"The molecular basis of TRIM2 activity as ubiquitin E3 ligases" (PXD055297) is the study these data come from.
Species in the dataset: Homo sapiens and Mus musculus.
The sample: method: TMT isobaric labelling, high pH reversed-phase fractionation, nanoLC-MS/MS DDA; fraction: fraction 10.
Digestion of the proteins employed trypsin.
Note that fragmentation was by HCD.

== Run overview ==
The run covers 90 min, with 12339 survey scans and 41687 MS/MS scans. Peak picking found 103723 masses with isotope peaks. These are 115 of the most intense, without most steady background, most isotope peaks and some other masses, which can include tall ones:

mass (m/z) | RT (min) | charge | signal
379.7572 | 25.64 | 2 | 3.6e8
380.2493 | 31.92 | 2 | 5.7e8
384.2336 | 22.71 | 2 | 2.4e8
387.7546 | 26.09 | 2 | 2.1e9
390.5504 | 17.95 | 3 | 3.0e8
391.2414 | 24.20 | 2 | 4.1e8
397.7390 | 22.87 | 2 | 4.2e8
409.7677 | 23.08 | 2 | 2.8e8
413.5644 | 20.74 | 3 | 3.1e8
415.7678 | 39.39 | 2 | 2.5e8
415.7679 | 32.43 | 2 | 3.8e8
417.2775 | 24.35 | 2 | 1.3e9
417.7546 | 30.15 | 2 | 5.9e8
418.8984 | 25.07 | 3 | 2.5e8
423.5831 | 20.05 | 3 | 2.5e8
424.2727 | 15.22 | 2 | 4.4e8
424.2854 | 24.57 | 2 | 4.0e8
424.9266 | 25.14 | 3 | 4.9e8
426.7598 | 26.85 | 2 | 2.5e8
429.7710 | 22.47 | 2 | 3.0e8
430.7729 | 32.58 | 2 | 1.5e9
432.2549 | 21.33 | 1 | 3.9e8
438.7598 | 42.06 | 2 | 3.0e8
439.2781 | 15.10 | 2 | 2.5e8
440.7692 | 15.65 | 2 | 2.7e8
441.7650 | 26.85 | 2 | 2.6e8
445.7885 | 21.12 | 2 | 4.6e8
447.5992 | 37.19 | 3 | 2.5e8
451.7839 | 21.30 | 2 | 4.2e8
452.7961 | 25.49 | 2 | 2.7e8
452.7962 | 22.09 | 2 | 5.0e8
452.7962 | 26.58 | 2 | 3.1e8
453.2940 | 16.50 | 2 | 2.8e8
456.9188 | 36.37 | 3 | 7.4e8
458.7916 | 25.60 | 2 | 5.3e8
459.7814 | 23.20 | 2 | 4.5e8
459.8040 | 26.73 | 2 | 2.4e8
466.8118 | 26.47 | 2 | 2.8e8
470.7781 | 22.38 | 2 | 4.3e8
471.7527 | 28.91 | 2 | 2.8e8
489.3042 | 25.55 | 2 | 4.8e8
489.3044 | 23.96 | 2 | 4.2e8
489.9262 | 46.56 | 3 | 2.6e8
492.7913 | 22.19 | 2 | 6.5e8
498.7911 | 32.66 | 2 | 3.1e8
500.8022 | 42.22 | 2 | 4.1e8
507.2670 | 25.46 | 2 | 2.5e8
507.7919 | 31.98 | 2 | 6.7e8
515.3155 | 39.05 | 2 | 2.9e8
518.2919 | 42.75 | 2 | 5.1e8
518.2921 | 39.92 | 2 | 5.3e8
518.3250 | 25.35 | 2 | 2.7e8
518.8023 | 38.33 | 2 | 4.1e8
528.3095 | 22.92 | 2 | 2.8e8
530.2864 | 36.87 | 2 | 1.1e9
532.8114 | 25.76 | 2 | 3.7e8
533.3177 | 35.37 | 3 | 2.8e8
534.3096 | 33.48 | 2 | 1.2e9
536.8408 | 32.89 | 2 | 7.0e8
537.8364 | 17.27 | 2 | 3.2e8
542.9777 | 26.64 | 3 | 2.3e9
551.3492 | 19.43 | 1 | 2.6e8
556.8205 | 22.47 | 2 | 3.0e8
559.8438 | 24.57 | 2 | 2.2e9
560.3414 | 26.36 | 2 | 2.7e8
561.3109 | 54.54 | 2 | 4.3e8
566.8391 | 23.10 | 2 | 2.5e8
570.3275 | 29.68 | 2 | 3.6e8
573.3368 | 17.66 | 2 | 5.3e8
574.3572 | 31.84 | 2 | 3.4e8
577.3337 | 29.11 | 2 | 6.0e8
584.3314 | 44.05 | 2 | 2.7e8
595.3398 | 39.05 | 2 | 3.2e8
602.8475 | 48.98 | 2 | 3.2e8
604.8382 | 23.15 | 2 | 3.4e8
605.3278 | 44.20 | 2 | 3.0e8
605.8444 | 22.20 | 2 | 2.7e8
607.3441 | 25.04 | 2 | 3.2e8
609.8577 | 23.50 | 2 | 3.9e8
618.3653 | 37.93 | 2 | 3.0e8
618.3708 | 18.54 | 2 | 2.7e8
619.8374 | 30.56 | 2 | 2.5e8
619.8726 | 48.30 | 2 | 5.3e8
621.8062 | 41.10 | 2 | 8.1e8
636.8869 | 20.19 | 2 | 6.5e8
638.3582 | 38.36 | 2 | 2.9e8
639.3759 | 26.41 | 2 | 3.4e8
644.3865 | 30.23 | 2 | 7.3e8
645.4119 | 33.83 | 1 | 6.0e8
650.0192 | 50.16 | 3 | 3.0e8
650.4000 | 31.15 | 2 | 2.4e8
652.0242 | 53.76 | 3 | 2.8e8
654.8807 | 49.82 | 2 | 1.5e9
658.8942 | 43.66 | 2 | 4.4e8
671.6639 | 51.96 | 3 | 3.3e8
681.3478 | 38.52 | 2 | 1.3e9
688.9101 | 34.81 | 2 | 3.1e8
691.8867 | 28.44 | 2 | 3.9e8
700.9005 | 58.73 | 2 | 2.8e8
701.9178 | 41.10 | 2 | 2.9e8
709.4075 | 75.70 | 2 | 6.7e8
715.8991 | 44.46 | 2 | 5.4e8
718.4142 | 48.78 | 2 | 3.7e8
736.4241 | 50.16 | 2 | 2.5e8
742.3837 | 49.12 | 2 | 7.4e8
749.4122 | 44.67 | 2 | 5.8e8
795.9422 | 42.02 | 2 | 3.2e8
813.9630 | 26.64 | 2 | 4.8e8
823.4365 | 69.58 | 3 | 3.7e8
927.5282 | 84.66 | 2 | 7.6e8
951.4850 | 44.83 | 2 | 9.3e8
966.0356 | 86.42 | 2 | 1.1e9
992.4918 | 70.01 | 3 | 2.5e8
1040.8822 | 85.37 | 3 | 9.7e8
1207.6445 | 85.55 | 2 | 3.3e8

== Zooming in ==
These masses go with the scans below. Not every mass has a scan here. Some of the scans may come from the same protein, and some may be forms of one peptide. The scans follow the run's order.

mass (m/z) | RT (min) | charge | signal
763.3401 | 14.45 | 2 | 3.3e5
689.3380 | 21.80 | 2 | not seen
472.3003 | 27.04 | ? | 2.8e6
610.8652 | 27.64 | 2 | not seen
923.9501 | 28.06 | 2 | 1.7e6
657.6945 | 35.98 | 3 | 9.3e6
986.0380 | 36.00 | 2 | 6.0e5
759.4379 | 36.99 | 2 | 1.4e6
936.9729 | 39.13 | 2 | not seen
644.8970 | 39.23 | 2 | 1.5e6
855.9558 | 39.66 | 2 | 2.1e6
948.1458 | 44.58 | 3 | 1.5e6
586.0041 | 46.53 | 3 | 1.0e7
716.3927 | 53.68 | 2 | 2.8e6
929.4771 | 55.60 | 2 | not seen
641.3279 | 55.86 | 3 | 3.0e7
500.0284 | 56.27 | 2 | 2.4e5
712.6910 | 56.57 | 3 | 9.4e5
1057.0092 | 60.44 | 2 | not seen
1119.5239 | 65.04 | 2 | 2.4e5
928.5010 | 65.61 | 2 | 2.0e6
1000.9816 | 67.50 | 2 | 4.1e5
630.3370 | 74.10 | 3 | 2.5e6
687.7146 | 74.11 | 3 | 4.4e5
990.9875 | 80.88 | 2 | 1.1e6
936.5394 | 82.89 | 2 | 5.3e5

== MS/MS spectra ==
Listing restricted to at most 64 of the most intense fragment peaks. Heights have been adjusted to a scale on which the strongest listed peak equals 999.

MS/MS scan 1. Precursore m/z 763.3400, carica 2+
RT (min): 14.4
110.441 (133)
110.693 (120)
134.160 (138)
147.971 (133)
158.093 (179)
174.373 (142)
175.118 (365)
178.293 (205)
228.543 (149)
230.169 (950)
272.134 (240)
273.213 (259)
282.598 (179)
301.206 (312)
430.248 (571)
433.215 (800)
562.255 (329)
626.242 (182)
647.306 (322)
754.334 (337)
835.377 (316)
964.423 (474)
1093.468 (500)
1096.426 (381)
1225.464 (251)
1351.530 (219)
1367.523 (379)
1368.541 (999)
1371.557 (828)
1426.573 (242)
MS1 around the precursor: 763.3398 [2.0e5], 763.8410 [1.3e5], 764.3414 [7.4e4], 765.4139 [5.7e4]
Annotated peaks:
- 158.093: y1-NH3
- 175.118: y1
- 230.169: intact tag
- 272.134: y3-NH3
- 273.213: a1
- 301.206: b1
- 430.248: b2
- 433.215: y5
- 562.255: y6
- 647.306: b4
- 754.334: precursor-H2O++
- 835.377: b6
- 964.423: b7
- 1093.468: b8
- 1096.426: y11
- 1225.464: y12
Best match: [TMT6plex]-AEGC[Carbamidomethyl]STEEGSGGR (prob. 0.99)

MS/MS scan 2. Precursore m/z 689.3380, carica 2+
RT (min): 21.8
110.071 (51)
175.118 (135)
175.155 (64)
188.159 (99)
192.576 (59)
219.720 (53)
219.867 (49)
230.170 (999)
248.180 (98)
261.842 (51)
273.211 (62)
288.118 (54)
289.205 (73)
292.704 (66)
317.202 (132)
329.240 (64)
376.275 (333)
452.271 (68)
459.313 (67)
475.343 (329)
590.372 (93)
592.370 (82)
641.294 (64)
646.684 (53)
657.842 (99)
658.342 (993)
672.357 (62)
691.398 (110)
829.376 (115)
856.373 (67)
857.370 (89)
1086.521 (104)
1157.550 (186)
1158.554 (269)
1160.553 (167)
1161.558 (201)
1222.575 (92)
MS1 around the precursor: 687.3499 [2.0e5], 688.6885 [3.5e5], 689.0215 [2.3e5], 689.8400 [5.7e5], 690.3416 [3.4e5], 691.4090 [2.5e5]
Annotated peaks: none
Best match: not identified

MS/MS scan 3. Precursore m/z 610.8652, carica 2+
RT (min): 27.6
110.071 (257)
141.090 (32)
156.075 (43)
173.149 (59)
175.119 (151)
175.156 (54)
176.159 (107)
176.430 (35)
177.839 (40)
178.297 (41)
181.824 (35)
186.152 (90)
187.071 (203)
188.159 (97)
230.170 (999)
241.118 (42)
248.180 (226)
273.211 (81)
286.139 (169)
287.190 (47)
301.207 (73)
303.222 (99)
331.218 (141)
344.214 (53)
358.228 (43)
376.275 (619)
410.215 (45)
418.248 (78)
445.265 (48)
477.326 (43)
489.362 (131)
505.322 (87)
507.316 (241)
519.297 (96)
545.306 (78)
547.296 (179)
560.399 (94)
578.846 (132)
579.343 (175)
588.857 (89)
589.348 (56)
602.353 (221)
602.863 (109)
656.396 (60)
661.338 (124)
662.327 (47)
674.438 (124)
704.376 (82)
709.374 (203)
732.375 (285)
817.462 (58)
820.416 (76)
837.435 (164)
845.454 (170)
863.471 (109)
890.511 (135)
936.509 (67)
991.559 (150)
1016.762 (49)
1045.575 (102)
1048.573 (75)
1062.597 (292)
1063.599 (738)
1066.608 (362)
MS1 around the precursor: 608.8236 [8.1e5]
Annotated peaks:
- 230.170: intact tag
- 303.222: a1
- 331.218: b1
- 376.275: y1
- 418.248: b2
- 489.362: y2
- 519.297: a3
- 547.296: b3
- 560.399: y3
- 602.353: precursor-NH3++
- 661.338: b4
- 674.438: y4
- 704.376: a5
- 732.375: b5
- 817.462: a6
- 845.454: b6
- 890.511: y6
Best match: [TMT6plex]-TSENALK[TMT6plex] (prob. 0.99)

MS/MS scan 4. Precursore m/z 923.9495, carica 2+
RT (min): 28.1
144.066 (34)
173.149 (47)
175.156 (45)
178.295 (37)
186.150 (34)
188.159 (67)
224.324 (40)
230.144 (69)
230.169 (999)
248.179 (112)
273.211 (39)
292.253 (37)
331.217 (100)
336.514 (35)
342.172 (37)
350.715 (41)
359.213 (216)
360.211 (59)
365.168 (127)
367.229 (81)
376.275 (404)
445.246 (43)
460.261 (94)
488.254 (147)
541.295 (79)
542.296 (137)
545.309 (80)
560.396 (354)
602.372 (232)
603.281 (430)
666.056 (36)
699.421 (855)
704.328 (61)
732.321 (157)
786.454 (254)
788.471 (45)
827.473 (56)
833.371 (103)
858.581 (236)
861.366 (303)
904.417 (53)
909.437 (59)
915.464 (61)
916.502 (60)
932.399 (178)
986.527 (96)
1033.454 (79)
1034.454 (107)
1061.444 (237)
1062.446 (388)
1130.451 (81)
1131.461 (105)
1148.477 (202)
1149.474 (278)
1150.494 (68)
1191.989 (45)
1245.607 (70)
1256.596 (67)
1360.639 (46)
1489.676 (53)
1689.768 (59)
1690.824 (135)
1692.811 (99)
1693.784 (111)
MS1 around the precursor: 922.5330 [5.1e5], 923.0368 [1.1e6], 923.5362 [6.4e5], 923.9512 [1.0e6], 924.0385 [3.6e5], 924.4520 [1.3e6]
Annotated peaks:
- 230.169: intact tag
- 331.217: a1
- 359.213: b1
- 376.275: y1
- 460.261: a2
- 488.254: b2
- 602.372: y3
- 603.281: b3
- 699.421: y4
- 704.328: a4
- 732.321: b4
- 786.454: y5
- 833.371: a5
- 861.366: b5
- 932.399: b6
- 986.527: y7
- 1033.454: a7
- 1061.444: b7
- 1148.477: b8
- 1149.474: b8 M+1
Best match: [TMT6plex]-EEDEEAESPPEK[TMT6plex] (prob. 0.99)

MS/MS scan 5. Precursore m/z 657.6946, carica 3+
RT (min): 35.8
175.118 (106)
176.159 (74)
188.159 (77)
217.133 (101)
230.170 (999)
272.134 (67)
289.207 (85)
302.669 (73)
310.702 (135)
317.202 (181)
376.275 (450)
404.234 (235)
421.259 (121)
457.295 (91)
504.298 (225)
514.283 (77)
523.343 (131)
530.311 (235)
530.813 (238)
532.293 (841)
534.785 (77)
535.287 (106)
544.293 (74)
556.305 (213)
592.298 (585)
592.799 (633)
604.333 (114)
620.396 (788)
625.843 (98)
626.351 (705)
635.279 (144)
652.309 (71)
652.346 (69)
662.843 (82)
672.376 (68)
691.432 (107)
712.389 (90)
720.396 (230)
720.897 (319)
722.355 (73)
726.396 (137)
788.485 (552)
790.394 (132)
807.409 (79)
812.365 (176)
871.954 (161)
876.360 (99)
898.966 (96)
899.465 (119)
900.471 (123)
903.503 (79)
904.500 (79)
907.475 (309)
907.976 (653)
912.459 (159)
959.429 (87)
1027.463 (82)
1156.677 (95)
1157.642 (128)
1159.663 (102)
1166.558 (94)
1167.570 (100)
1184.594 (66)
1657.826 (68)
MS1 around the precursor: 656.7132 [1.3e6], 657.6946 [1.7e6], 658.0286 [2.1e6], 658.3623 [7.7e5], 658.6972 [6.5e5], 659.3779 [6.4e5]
Annotated peaks:
- 230.170: intact tag
- 272.134: int(DR)
- 289.207: a1
- 310.702: y3++
- 317.202: b1
- 376.275: y1
- 404.234: b2
- 504.298: a3
- 514.283: b3-H2O
- 523.343: y2
- 530.311: y7++
- 530.813: y7++ M+1
- 532.293: b3
- 534.785: b8++
- 592.298: b9++
- 592.799: b9++ M+1
- 620.396: y3
- 691.432: y4
- 720.396: y11++
- 720.897: y11++ M+1
- 726.396: b5
- 788.485: y5
- 912.459: b7
- 1166.558: b9-NH3
- 1167.570: b9-NH3 M+1
Best match: [TMT6plex]-SSQPPADRDPAPFK[TMT6plex] (prob. 0.99)

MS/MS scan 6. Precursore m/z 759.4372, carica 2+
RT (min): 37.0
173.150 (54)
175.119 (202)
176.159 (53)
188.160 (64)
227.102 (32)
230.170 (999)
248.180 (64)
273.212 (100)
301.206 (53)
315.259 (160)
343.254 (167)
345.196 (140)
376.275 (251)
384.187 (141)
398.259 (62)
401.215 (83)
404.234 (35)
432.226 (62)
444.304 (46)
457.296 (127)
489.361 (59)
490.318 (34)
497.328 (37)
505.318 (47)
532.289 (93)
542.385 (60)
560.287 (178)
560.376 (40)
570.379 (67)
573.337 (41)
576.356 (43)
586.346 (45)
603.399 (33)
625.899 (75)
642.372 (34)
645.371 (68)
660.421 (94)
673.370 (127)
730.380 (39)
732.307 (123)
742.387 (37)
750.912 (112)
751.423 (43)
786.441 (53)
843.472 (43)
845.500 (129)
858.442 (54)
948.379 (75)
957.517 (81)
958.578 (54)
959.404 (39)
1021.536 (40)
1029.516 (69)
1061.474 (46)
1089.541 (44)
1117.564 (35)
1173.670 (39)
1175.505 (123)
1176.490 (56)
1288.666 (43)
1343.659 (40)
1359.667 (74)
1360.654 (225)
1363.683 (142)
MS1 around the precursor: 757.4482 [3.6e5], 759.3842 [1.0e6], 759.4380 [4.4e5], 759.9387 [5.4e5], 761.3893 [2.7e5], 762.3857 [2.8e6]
Annotated peaks:
- 230.170: intact tag
- 345.196: b1
- 376.275: y1
- 404.234: a2
- 432.226: b2
- 489.361: y2
- 532.289: a3
- 560.287: b3
- 603.399: y3
- 645.371: a4
- 660.421: y4
- 673.370: b4
- 730.380: b5
- 750.912: precursor-NH3++
- 845.500: y6
- 858.442: b6
- 958.578: y7
- 1029.516: b8
- 1173.670: y9
Best match: [TMT6plex]-DSQLGQGNLK[TMT6plex] (prob. 0.99)

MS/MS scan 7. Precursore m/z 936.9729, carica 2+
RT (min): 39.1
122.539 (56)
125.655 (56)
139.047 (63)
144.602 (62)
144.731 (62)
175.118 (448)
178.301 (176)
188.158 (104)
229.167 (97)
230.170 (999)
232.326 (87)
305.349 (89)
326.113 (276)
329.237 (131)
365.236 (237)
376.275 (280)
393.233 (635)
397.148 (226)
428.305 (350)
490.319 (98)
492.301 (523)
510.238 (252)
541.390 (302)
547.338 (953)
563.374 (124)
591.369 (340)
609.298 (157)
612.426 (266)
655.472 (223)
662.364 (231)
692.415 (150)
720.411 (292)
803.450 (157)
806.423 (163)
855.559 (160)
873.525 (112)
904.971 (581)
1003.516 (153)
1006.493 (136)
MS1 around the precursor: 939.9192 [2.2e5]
Annotated peaks:
- 230.170: intact tag
- 365.236: a1
- 376.275: y1
- 393.233: b1
- 490.319: y2
- 492.301: b2
- 547.338: y3
- 563.374: a3
- 591.369: b3
- 662.364: y4
- 692.415: a4
- 720.411: b4
- 803.450: b5-CH4SO
- 806.423: y6
- 904.971: precursor-CH4SO++
- 1006.493: y8
Best match: [TMT6plex]-YVVEM[Oxidation]AEGSN[Deamidated]GNK[TMT6plex] (prob. 0.99)

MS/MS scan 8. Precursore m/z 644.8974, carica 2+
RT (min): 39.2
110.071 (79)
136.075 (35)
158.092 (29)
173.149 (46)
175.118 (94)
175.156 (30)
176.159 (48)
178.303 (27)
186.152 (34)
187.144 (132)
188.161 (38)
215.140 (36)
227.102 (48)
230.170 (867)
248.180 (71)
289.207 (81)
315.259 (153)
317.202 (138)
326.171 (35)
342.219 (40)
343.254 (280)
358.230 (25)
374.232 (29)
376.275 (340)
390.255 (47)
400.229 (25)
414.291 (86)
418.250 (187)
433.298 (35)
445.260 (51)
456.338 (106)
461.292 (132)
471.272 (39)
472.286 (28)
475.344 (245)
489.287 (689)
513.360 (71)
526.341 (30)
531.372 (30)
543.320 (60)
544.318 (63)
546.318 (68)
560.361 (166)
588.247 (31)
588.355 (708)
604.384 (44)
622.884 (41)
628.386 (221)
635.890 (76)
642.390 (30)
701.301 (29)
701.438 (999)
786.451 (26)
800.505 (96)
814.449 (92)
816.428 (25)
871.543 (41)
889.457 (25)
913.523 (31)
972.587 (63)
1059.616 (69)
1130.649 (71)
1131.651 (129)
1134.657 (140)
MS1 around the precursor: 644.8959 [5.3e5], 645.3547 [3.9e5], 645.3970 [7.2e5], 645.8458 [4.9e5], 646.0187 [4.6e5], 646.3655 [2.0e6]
Annotated peaks:
- 227.102: int(PE)
- 230.170: intact tag
- 289.207: a1
- 317.202: b1
- 326.171: int(VPE)
- 342.219: y4-H2O++
- 376.275: y1
- 390.255: a2
- 418.250: b2
- 461.292: a3
- 471.272: b3-H2O
- 475.344: y2
- 489.287: b3
- 560.361: a4
- 588.355: b4
- 604.384: y3
- 635.890: precursor-H2O++
- 701.438: y4
- 786.451: a6
- 800.505: y5
- 814.449: b6
- 871.543: y6
- 913.523: b7
- 972.587: y7
Best match: [TMT6plex]-STAVPEVK[TMT6plex] (prob. 0.99)

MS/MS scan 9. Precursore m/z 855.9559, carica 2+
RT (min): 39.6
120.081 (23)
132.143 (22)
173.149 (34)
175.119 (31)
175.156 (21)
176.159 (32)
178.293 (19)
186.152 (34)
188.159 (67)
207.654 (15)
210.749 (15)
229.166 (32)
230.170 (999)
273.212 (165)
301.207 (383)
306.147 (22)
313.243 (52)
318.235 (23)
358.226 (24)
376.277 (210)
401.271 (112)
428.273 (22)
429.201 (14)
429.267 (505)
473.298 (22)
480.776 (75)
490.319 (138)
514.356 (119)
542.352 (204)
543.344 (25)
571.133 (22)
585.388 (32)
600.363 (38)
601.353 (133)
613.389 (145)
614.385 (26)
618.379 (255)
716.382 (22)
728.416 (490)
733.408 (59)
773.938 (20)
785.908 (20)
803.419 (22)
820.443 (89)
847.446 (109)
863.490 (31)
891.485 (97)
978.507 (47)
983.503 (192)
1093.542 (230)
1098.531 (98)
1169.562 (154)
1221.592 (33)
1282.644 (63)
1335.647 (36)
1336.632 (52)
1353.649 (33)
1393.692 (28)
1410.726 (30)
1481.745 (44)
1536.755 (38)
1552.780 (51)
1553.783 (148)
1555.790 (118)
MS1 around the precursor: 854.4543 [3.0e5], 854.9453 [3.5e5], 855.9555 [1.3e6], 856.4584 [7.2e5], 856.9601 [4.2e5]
Annotated peaks:
- 230.170: intact tag
- 273.212: a1
- 301.207: b1
- 376.277: y1
- 401.271: a2
- 429.267: b2
- 473.298: y2-NH3
- 490.319: y2
- 514.356: a3
- 542.352: b3
- 601.353: y3-NH3
- 613.389: b4
- 618.379: y3
- 716.382: y4-NH3
- 728.416: b5
- 733.408: y4
- 803.419: y5-NH3
- 820.443: y5
- 847.446: precursor-NH3++
- 863.490: a6
- 891.485: b6
- 978.507: b7
- 983.503: y6
- 1093.542: b8
- 1098.531: y7
- 1169.562: y8
- 1221.592: b9
- 1282.644: y9
- 1335.647: b10
- 1393.692: y10-NH3
- 1410.726: y10
Best match: [TMT6plex]-AQLADYSDQNK[TMT6plex] (prob. 0.99)

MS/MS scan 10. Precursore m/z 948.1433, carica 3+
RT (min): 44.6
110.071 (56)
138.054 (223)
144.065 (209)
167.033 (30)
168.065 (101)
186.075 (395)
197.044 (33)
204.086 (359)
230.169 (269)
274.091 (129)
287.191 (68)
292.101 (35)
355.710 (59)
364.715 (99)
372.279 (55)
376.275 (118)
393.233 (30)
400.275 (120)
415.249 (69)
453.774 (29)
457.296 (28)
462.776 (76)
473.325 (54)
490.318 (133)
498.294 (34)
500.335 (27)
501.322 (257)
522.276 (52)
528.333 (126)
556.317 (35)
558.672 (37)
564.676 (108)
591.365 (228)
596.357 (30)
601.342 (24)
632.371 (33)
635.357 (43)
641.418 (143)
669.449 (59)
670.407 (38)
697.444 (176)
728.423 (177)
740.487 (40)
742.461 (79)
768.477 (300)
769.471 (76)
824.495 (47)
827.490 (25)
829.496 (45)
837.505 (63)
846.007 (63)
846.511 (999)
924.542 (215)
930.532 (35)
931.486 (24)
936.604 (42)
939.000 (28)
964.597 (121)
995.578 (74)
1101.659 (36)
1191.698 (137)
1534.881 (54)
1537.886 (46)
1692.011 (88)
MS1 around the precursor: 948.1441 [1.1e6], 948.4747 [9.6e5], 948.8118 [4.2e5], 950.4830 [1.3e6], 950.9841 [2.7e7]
Annotated peaks:
- 110.071: Imm-H
- 138.054: HexNAc fragment
- 144.065: HexNAc fragment
- 168.065: HexNAc-2H2O
- 186.075: HexNAc-H2O
- 204.086: HexNAc
- 230.169: intact tag
- 274.091: NeuAc-H2O
- 287.191: b1
- 292.101: NeuAc
- 355.710: y4-H2O++
- 364.715: y4++
- 372.279: a2
- 376.275: y1
- 400.275: b2
- 453.774: y6-H2O++
- 462.776: y6++
- 473.325: a3
- 490.318: y2
- 498.294: y7++
- 501.322: b3
- 564.676: Y0+++
- 591.365: y3
- 596.357: y9++
- 601.342: int(PVAPVH)
- 632.371: Y1+++
- 669.449: a5
- 697.444: b5
- 728.423: y4
- 740.487: a6
- 768.477: b6
- 827.490: y5
- 846.511: Y0++
- 924.542: y6
- 936.604: a8
- 964.597: b8
- 995.578: y7
- 1101.659: b9
- 1191.698: y9
- 1692.011: Y0
Best match: [TMT6plex]-GLTPVAPVHTNK[TMT6plex] with O-linked sugar of composition HexNAc2Hex1NeuAc2 (+1150.402 Da); the site is not settled (prob. 0.90)

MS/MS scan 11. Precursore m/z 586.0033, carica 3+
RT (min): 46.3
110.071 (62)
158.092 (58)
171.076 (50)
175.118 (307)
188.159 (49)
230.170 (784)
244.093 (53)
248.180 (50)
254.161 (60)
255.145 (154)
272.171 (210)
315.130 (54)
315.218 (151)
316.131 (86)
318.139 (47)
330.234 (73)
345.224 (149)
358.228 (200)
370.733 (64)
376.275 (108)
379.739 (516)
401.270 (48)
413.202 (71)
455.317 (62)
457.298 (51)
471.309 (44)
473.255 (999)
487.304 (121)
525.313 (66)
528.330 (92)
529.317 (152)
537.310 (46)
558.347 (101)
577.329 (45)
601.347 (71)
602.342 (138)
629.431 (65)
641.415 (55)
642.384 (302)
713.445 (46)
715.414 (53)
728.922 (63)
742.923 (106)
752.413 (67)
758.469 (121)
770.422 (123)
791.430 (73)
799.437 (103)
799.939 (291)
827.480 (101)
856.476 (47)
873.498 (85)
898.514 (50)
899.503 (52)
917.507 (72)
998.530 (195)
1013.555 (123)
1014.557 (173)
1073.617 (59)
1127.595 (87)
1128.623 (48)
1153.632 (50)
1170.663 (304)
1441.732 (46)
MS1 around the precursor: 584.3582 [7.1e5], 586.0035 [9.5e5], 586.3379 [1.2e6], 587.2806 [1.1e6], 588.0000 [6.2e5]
Annotated peaks:
- 158.092: y1-NH3
- 175.118: y1
- 230.170: intact tag
- 254.161: y2-H2O
- 255.145: y2-NH3
- 272.171: y2
- 315.218: y3++
- 330.234: a1
- 358.228: b1
- 370.733: y4-H2O++
- 379.739: y4++
- 413.202: int(DLPS)
- 455.317: int(K[TMT6plex]P)
- 473.255: b2
- 487.304: int(EK[TMT6plex])
- 537.310: y7++
- 558.347: a3
- 577.329: y8-NH3++
- 629.431: y3
- 642.384: y9++
- 715.414: int(LDEK[TMT6plex])
- 742.923: b9++
- 752.413: b5-H2O
- 758.469: y4
- 770.422: b5
- 856.476: y5-NH3
- 873.498: y5
- 899.503: int(PSLDEK[TMT6plex])
- 998.530: b7
- 1073.617: y7
- 1153.632: y8-NH3
- 1170.663: y8
Best match: [TMT6plex]-QDLPSLDEK[TMT6plex]PR (prob. 0.99)

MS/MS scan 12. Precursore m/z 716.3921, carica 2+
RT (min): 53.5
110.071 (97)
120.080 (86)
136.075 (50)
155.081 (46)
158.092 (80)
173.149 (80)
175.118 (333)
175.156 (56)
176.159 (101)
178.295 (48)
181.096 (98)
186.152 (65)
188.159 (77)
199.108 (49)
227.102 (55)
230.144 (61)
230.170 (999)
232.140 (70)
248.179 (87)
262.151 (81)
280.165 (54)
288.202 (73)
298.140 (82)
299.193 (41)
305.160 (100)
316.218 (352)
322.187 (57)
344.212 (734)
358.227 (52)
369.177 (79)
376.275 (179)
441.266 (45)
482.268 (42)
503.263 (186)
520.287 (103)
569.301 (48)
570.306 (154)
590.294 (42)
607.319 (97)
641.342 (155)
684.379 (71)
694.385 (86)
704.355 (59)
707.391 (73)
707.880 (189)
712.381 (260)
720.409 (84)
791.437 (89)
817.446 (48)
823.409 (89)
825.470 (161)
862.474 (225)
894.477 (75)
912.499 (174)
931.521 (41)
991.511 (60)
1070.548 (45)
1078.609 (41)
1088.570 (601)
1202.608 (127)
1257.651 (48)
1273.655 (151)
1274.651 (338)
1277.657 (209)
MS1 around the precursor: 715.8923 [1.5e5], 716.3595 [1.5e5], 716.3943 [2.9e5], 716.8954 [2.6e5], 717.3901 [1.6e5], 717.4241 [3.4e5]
Annotated peaks:
- 120.080: Imm-F
- 158.092: y1-NH3
- 175.118: y1
- 181.096: int(PT-H2O)
- 199.108: int(PT)
- 227.102: int(PE)
- 230.170: intact tag
- 298.140: int(PEA)
- 305.160: y2-NH3
- 316.218: a1
- 322.187: y2
- 344.212: b1
- 369.177: int(PEAA)
- 441.266: b2
- 503.263: y4-NH3
- 520.287: y4
- 570.306: b3
- 590.294: y5-NH3
- 607.319: y5
- 641.342: b4
- 707.391: precursor-H2O++
- 707.880: precursor-NH3++
- 712.381: b5
- 720.409: y6
- 791.437: y7
- 825.470: b6
- 862.474: y8
- 894.477: b7-H2O
- 912.499: b7
- 991.511: y9
- 1070.548: y10-H2O
- 1088.570: y10
- 1257.651: b10
Best match: [TMT6plex]-NPEAALSPTFR (prob. 0.99)

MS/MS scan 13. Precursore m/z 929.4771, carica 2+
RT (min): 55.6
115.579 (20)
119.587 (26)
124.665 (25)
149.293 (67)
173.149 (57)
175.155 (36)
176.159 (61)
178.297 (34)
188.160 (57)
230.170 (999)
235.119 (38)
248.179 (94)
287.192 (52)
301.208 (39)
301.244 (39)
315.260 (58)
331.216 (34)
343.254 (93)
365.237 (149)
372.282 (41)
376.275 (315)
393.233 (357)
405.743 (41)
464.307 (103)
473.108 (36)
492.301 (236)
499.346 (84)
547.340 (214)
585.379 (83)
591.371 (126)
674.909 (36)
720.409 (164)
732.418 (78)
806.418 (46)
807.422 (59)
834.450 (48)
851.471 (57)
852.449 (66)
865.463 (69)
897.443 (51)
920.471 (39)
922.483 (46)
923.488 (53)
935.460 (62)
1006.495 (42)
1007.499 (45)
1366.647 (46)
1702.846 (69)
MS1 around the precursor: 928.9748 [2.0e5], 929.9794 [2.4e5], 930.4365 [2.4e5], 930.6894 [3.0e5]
Annotated peaks:
- 230.170: intact tag
- 365.237: a1
- 376.275: y1
- 393.233: b1
- 464.307: a2
- 492.301: b2
- 547.340: y3
- 591.371: b3
- 720.409: b4
- 806.418: y6
- 807.422: y6 M+1
- 920.471: precursor-NH3++
- 922.483: b6
- 923.488: b6 M+1
- 935.460: y7
- 1006.495: y8
- 1007.499: y8 M+1
Best match: [TMT6plex]-YVVEMAEGSN[Deamidated]GNK[TMT6plex] isolated at M+1 (prob. 0.90)

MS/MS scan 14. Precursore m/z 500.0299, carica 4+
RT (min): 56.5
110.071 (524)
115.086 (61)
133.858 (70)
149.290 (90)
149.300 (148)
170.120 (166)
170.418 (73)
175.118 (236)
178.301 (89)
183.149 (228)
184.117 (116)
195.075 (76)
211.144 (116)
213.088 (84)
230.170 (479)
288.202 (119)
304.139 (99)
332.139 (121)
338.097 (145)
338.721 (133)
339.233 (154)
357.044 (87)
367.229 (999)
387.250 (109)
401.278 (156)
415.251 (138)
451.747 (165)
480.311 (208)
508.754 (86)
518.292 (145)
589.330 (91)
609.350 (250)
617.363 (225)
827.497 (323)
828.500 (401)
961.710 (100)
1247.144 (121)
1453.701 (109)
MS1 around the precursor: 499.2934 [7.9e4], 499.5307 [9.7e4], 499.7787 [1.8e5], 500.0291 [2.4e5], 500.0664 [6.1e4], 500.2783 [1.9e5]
Annotated peaks: none
Best match: unknown

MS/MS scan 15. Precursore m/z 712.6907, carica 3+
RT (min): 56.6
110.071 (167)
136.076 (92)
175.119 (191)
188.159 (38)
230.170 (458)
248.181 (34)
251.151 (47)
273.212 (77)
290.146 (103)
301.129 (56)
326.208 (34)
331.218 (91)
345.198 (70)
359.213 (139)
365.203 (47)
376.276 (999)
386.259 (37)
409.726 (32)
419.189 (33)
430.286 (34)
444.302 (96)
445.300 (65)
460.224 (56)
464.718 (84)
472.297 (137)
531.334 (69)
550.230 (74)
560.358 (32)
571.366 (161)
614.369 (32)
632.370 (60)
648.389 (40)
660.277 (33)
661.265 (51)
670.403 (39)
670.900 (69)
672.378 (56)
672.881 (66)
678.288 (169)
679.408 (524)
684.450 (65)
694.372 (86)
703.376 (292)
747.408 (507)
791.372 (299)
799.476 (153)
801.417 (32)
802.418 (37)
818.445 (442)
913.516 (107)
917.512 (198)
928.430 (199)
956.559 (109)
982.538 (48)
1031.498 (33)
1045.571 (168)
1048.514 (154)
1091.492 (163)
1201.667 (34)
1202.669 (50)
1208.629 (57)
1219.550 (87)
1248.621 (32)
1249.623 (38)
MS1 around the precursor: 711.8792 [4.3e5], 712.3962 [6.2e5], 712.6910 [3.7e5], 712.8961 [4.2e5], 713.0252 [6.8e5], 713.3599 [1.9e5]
Annotated peaks:
- 110.071: Imm-H
- 136.076: Imm-Y
- 175.119: y1
- 230.170: intact tag
- 251.151: int(HL)
- 290.146: y2
- 301.129: int(YH)
- 331.218: b1
- 419.189: y3
- 444.302: b2
- 464.718: y7++
- 531.334: b3
- 550.230: y4
- 614.369: b4-H2O
- 660.277: y5-H2O
- 661.265: y5-NH3
- 678.288: y5
- 747.408: b5
- 791.372: y6
- 818.445: b6
- 917.512: b7
- 928.430: y7
- 1045.571: b8
- 1091.492: y8
- 1208.629: b9
- 1219.550: y9
Best match: [TMT6plex]-TLSTDAVQYHLQMEDR (prob. 0.99)

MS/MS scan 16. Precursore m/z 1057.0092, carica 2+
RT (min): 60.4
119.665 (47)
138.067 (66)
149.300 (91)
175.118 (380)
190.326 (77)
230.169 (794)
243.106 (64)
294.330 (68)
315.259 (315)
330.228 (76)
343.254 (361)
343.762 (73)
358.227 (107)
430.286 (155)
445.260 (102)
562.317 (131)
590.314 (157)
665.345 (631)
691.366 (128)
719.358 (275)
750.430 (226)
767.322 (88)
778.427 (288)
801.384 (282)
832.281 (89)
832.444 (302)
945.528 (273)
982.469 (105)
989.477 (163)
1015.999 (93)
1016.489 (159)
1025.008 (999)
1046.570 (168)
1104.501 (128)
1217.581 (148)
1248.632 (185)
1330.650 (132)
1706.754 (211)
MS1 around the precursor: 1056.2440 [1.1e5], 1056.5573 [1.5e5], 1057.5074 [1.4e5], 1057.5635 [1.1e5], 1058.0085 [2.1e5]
Annotated peaks:
- 175.118: y1
- 230.169: intact tag
- 315.259: a1
- 343.254: b1
- 430.286: b2
- 562.317: a3
- 590.314: b3
- 691.366: a4
- 719.358: b4
- 801.384: y7-CH4SO
- 832.444: b5
- 945.528: b6
- 1025.008: precursor-CH4SO++
- 1046.570: b7
- 1217.581: y11-CH4SO
- 1248.632: b9
- 1330.650: y12-CH4SO
- 1706.754: y15-CH4SO
Best match: [TMT6plex]-ISC[Carbamidomethyl]ELLTSDVSQM[Oxidation]NDR (prob. 0.99)

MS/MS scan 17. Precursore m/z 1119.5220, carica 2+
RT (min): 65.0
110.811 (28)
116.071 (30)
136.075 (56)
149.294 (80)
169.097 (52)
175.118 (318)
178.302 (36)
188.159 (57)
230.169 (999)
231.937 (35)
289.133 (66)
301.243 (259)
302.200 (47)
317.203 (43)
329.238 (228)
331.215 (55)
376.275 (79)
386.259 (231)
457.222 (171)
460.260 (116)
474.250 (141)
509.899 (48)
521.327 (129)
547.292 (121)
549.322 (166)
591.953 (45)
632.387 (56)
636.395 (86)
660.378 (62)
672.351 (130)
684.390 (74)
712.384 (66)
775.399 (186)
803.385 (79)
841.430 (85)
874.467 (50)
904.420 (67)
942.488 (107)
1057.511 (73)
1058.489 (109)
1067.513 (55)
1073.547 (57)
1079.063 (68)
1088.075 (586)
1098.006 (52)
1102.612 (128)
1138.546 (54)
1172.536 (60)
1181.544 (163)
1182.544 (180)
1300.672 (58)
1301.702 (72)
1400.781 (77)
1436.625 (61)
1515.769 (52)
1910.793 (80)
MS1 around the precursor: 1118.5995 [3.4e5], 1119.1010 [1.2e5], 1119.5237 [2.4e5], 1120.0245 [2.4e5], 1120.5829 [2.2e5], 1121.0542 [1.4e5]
Annotated peaks:
- 136.075: Imm-Y
- 175.118: y1
- 230.169: intact tag
- 289.133: y2-NH3
- 301.243: a1
- 329.238: b1
- 386.259: b2
- 457.222: y4-NH3
- 474.250: y4
- 521.327: a3
- 549.322: b3
- 672.351: y6
- 684.390: a4
- 712.384: b4
- 803.385: y7
- 841.430: b5
- 942.488: b6
- 1057.511: b7
- 1067.513: y9
- 1181.544: y10
- 1182.544: y10 M+1
Best match: [TMT6plex]-VGYYETDNYTMPTPAMR (prob. 0.99)

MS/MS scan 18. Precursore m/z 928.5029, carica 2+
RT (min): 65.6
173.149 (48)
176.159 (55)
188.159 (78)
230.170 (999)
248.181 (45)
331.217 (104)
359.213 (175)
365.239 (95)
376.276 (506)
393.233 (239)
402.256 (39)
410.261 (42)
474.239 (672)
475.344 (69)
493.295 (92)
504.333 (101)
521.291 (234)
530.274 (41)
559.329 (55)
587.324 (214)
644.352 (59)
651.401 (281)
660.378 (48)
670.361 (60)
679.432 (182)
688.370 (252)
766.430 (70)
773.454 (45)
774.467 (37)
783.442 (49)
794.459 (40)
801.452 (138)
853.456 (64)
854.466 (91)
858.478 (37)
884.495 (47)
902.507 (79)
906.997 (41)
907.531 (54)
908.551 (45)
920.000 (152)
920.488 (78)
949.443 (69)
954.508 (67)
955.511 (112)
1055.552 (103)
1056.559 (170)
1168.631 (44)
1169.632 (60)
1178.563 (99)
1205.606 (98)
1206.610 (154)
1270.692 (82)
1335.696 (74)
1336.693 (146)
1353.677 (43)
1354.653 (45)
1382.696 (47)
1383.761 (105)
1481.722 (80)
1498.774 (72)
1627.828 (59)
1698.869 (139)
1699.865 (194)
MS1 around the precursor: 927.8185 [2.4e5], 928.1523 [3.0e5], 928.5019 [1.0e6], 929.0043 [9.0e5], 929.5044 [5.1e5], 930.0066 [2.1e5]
Annotated peaks:
- 230.170: intact tag
- 331.217: a1
- 359.213: b1
- 376.276: y1
- 474.239: b2
- 504.333: y2
- 559.329: a3
- 587.324: b3
- 651.401: y3
- 660.378: a4
- 670.361: b4-H2O
- 688.370: b4
- 766.430: y4
- 773.454: a5
- 783.442: b5-H2O
- 801.452: b5
- 853.456: y5
- 884.495: b6-H2O
- 902.507: b6
- 920.000: precursor-NH3++
- 954.508: y6
- 1055.552: y7
- 1168.631: y8
- 1169.632: y8 M+1
- 1205.606: b9
Best match: [TMT6plex]-EDLTLTTSDFQK[TMT6plex] (prob. 0.99)

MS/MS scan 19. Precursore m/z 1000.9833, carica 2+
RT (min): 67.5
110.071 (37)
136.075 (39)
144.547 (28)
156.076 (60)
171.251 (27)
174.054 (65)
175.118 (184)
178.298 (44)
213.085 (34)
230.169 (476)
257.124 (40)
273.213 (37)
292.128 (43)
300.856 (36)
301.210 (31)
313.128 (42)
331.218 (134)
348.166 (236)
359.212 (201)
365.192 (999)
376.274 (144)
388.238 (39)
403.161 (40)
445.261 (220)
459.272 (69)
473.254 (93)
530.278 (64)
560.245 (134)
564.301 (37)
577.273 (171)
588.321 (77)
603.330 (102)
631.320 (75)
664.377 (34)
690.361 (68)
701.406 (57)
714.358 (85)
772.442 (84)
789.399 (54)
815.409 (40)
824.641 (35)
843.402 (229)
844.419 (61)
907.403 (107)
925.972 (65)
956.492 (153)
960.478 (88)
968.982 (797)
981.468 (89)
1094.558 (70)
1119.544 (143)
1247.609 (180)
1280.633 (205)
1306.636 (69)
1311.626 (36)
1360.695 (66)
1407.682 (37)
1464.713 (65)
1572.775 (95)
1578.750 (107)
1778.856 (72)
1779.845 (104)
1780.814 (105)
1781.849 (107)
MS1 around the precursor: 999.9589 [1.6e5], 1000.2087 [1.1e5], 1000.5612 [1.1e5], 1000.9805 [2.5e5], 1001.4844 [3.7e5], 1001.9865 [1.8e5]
Annotated peaks:
- 136.075: Imm-Y
- 175.118: y1
- 230.169: intact tag
- 331.218: a1
- 348.166: y2-NH3
- 359.212: b1
- 365.192: y2
- 403.161: int(PDW[Trp->Kynurenin])
- 445.261: a2
- 473.254: b2
- 530.278: b3
- 560.245: y4-NH3
- 577.273: y4
- 603.330: a4
- 631.320: b4
- 690.361: y5
- 714.358: b5-CH4SO
- 843.402: b6-CH4SO
- 907.403: b6
- 956.492: b7-CH4SO
- 968.982: precursor-CH4SO++
- 981.468: y7
- 1094.558: y8
- 1119.544: b8-CH4SO
- 1247.609: b9-CH4SO
- 1306.636: y10-CH4SO
- 1311.626: b9
- 1360.695: b10-CH4SO
- 1407.682: b10-NH3
- 1464.713: y12-CH4SO
- 1572.775: b12-CH4SO
- 1578.750: y13-CH4SO
Best match: [TMT6plex]-ENGTM[Oxidation]EIYQLPDW[Trp->Kynurenin]R (prob. 0.90)

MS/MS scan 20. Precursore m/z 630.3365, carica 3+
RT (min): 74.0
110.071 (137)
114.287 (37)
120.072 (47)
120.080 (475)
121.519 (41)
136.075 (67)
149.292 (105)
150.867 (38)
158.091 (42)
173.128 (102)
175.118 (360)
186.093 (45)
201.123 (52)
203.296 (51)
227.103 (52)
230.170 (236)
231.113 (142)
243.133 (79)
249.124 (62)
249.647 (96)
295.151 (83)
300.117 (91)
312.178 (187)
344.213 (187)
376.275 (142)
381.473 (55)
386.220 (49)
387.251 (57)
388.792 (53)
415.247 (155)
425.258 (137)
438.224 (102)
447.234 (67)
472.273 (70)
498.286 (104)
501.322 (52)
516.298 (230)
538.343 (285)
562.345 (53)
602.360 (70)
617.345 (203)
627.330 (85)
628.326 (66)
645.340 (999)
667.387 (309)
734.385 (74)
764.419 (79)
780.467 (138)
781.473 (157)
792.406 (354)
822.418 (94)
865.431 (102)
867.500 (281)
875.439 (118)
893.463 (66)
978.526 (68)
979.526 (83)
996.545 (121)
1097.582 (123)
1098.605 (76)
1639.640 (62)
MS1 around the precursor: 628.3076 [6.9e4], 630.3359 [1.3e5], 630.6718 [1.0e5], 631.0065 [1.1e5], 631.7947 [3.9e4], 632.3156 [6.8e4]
Annotated peaks:
- 110.071: Imm-H
- 120.080: Imm-F
- 158.091: y1-NH3
- 173.128: int(SL-CO)
- 175.118: y1
- 201.123: int(SL)
- 230.170: intact tag
- 231.113: int(FT-H2O)
- 243.133: int(LE)
- 249.124: int(FT)
- 295.151: y2-NH3
- 312.178: y2
- 344.213: b1
- 387.251: a2
- 415.247: b2
- 425.258: y3
- 498.286: b3-H2O
- 516.298: b3
- 538.343: y4
- 617.345: a4
- 627.330: b4-H2O
- 645.340: b4
- 667.387: y5
- 780.467: y6
- 792.406: b5
- 867.500: y7
- 875.439: b6-H2O
- 893.463: b6
- 978.526: y8-H2O
- 979.526: y8-NH3
- 996.545: y8
- 1097.582: y9
Best match: [TMT6plex]-NATEFTESLELLHR (prob. 0.99)

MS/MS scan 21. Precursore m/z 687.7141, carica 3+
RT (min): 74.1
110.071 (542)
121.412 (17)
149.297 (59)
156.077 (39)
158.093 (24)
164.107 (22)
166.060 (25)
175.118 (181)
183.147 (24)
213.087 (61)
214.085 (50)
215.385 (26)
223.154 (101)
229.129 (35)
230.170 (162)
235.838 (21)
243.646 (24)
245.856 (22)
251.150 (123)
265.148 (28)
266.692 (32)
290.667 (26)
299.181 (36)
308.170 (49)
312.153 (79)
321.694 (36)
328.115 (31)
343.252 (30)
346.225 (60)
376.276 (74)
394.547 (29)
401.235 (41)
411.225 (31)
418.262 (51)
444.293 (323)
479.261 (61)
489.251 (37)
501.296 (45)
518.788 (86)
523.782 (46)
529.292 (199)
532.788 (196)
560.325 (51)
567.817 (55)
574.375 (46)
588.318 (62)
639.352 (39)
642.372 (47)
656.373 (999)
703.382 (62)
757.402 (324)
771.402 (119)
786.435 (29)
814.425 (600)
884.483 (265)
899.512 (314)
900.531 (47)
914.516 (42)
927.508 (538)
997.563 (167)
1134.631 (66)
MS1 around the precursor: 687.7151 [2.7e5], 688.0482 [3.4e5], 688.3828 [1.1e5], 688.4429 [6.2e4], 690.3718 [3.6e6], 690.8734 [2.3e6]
Annotated peaks:
- 110.071: Imm-H
- 158.093: y1-NH3
- 175.118: y1
- 213.087: int(DP)
- 223.154: int(IH-CO)
- 229.129: y2-NH3
- 230.170: intact tag
- 251.150: int(IH)
- 308.170: int(GIH)
- 312.153: int(PDV)
- 328.115: int(DPD)
- 401.235: b2
- 411.225: int(PDVV)
- 444.293: y4
- 479.261: int(HLLD)
- 501.296: a3
- 523.782: b8-H2O++
- 529.292: b3
- 532.788: b8++
- 567.817: y10++
- 639.352: y6-NH3
- 642.372: b4
- 656.373: y6
- 703.382: b11++
- 757.402: b5
- 771.402: y7
- 786.435: a6
- 814.425: b6
- 884.483: y8
- 899.512: a7
- 927.508: b7
- 997.563: y9
- 1134.631: y10
Best match: [TMT6plex]-GNQLDGIHLLDPDVVAR (prob. 0.99)

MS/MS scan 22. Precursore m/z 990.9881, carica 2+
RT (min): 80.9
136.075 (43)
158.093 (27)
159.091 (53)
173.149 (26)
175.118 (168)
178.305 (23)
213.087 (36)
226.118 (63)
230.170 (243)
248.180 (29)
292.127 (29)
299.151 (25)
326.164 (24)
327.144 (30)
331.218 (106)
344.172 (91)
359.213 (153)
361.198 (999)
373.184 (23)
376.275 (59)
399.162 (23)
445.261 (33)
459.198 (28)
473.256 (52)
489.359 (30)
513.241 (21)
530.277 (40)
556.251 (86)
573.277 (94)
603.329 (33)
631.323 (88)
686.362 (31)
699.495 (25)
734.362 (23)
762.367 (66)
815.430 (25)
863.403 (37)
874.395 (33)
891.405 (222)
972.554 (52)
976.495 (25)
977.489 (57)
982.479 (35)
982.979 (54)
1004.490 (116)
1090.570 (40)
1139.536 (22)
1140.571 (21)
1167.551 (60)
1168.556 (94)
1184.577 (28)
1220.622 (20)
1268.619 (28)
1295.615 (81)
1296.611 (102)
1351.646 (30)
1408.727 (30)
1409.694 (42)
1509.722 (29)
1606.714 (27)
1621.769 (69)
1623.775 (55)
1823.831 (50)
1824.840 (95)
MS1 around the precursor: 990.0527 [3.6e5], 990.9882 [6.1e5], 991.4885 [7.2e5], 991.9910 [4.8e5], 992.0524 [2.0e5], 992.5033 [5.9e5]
Relative to scan 19, this peptide measures about 19.99 Da lighter. The peaks in common include that scan's b1, b2, b3, b4 and y1.
Annotated peaks:
- 136.075: Imm-Y
- 158.093: y1-NH3
- 159.091: Imm-W
- 175.118: y1
- 213.087: int(PD)
- 230.170: intact tag
- 292.127: int(YQ)
- 331.218: a1
- 344.172: y2-NH3
- 359.213: b1
- 361.198: y2
- 445.261: a2
- 459.198: y3-NH3
- 473.256: b2
- 530.277: b3
- 556.251: y4-NH3
- 573.277: y4
- 603.329: a4
- 631.323: b4
- 686.362: y5
- 762.367: b5
- 891.405: b6
- 976.495: a7
- 977.489: y7
- 982.479: precursor-NH3++
- 982.979: precursor-NH3++ M+1
- 1004.490: b7
- 1090.570: y8
- 1167.551: b8
- 1295.615: b9
- 1296.611: b9 M+1
Best match: [TMT6plex]-ENGTMEIYQLPDWR (prob. 0.99)

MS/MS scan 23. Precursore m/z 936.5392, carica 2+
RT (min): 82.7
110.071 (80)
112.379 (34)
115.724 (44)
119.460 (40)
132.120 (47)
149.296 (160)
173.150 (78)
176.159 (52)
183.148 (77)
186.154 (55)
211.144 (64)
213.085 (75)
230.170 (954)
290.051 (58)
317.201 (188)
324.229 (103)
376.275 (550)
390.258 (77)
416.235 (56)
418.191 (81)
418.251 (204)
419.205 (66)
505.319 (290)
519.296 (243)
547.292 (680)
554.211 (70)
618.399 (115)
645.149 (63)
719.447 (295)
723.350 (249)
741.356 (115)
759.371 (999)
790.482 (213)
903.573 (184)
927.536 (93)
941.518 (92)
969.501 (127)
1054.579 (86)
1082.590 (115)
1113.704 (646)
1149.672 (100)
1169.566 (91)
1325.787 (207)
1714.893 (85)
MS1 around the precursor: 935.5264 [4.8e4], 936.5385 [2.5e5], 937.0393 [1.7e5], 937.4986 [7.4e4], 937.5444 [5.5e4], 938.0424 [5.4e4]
Annotated peaks:
- 183.148: int(PL-CO)
- 211.144: int(PL)
- 213.085: int(PD)
- 230.170: intact tag
- 317.201: b1
- 324.229: int(PLL)
- 376.275: y1
- 390.258: a2
- 418.251: b2
- 505.319: y2
- 519.296: a3
- 547.292: b3
- 618.399: y3
- 719.447: y4
- 741.356: b5-H2O
- 759.371: b5
- 790.482: y5
- 903.573: y6
- 927.536: precursor-H2O++
- 941.518: a7
- 969.501: b7
- 1082.590: b8
- 1113.704: y8
- 1325.787: y10
Best match: [TMT6plex]-STEPDPLLATLEK[TMT6plex] (prob. 0.99)

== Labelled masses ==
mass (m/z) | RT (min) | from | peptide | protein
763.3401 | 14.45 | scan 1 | [TMT6plex]-AEGC[Carbamidomethyl]STEEGSGGR | Cpsf1
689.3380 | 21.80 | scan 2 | unknown | -
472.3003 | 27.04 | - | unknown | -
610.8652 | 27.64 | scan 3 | [TMT6plex]-TSENALK[TMT6plex] | Hspa4l
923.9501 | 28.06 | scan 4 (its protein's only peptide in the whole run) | [TMT6plex]-EEDEEAESPPEK[TMT6plex] | Nucks1 (rests on one peptide)
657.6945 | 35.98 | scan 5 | [TMT6plex]-SSQPPADRDPAPFK[TMT6plex] | Cpsf1
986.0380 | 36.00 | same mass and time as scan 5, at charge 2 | [TMT6plex]-SSQPPADRDPAPFK[TMT6plex] | Cpsf1
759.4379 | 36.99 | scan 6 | [TMT6plex]-DSQLGQGNLK[TMT6plex] | Cpsf1
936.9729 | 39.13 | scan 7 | [TMT6plex]-YVVEM[Oxidation]AEGSN[Deamidated]GNK[TMT6plex] | Fndc3a
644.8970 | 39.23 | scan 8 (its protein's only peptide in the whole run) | [TMT6plex]-STAVPEVK[TMT6plex] | Dse (rests on one peptide)
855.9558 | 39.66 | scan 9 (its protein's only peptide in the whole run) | [TMT6plex]-AQLADYSDQNK[TMT6plex] | Stxbp4 (rests on one peptide)
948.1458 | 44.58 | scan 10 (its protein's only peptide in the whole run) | [TMT6plex]-GLTPVAPVHTNK[TMT6plex] + O-linked sugar of composition HexNAc2Hex1NeuAc2 (+1150.402 Da) (site open) | Tmem165 (rests on one peptide)
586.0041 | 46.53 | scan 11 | [TMT6plex]-QDLPSLDEK[TMT6plex]PR | Hspa4l (or a close relative)
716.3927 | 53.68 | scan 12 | [TMT6plex]-NPEAALSPTFR | Mettl3
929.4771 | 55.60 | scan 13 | [TMT6plex]-YVVEMAEGSN[Deamidated]GNK[TMT6plex] isolated at M+1 | Fndc3a
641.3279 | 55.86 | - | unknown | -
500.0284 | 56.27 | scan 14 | unknown | -
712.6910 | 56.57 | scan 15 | [TMT6plex]-TLSTDAVQYHLQMEDR | Fndc3a
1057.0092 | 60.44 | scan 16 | [TMT6plex]-ISC[Carbamidomethyl]ELLTSDVSQM[Oxidation]NDR | Ppp6r3
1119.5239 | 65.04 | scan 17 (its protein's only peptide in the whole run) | [TMT6plex]-VGYYETDNYTMPTPAMR | Faah (rests on one peptide)
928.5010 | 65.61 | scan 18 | [TMT6plex]-EDLTLTTSDFQK[TMT6plex] | Pex1
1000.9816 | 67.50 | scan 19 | [TMT6plex]-ENGTM[Oxidation]EIYQLPDW[Trp->Kynurenin]R | Cpsf1
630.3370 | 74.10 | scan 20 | [TMT6plex]-NATEFTESLELLHR | Pex1
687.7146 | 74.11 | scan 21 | [TMT6plex]-GNQLDGIHLLDPDVVAR | Mettl3
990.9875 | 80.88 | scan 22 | [TMT6plex]-ENGTMEIYQLPDWR | Cpsf1
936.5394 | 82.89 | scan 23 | [TMT6plex]-STEPDPLLATLEK[TMT6plex] | Ppp6r3

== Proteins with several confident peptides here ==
- Scans 1, 5, 6, 19 and 22: 4 peptides of Cleavage and polyadenylation specificity factor subunit 1 (Cpsf1, Q9EPU4). These scans cover residues 763-776, 788-801, 878-887 and 911-923 of its 1441 residues.
- Scans 3 and 11: 2 peptides of Heat shock 70 kDa protein 4L (Hspa4l, P48722). These scans cover residues 128-134 and 186-196 of its 838 residues. 1 of the peptides could also come from a close relative.
- Scans 7, 13 and 15: 2 peptides of Fibronectin type-III domain-containing protein 3A (Fndc3a, Q8BX90). These scans cover residues 599-611 and 978-993 of its 1198 residues.
- Scans 12 and 21: 2 peptides of N(6)-adenosine-methyltransferase catalytic subunit METTL3 (Mettl3, Q8C3P7). These scans cover residues 37-47 and 548-564 of its 580 residues.
- Scans 16 and 23: 2 peptides of Serine/threonine-protein phosphatase 6 regulatory subunit 3 (Ppp6r3, Q922D4). These scans cover residues 80-95 and 232-244 of its 844 residues.
- Scans 18 and 20: 2 peptides of Peroxisomal ATPase PEX1 (Pex1, Q5BL07). These scans cover residues 395-408 and 806-817 of its 1284 residues.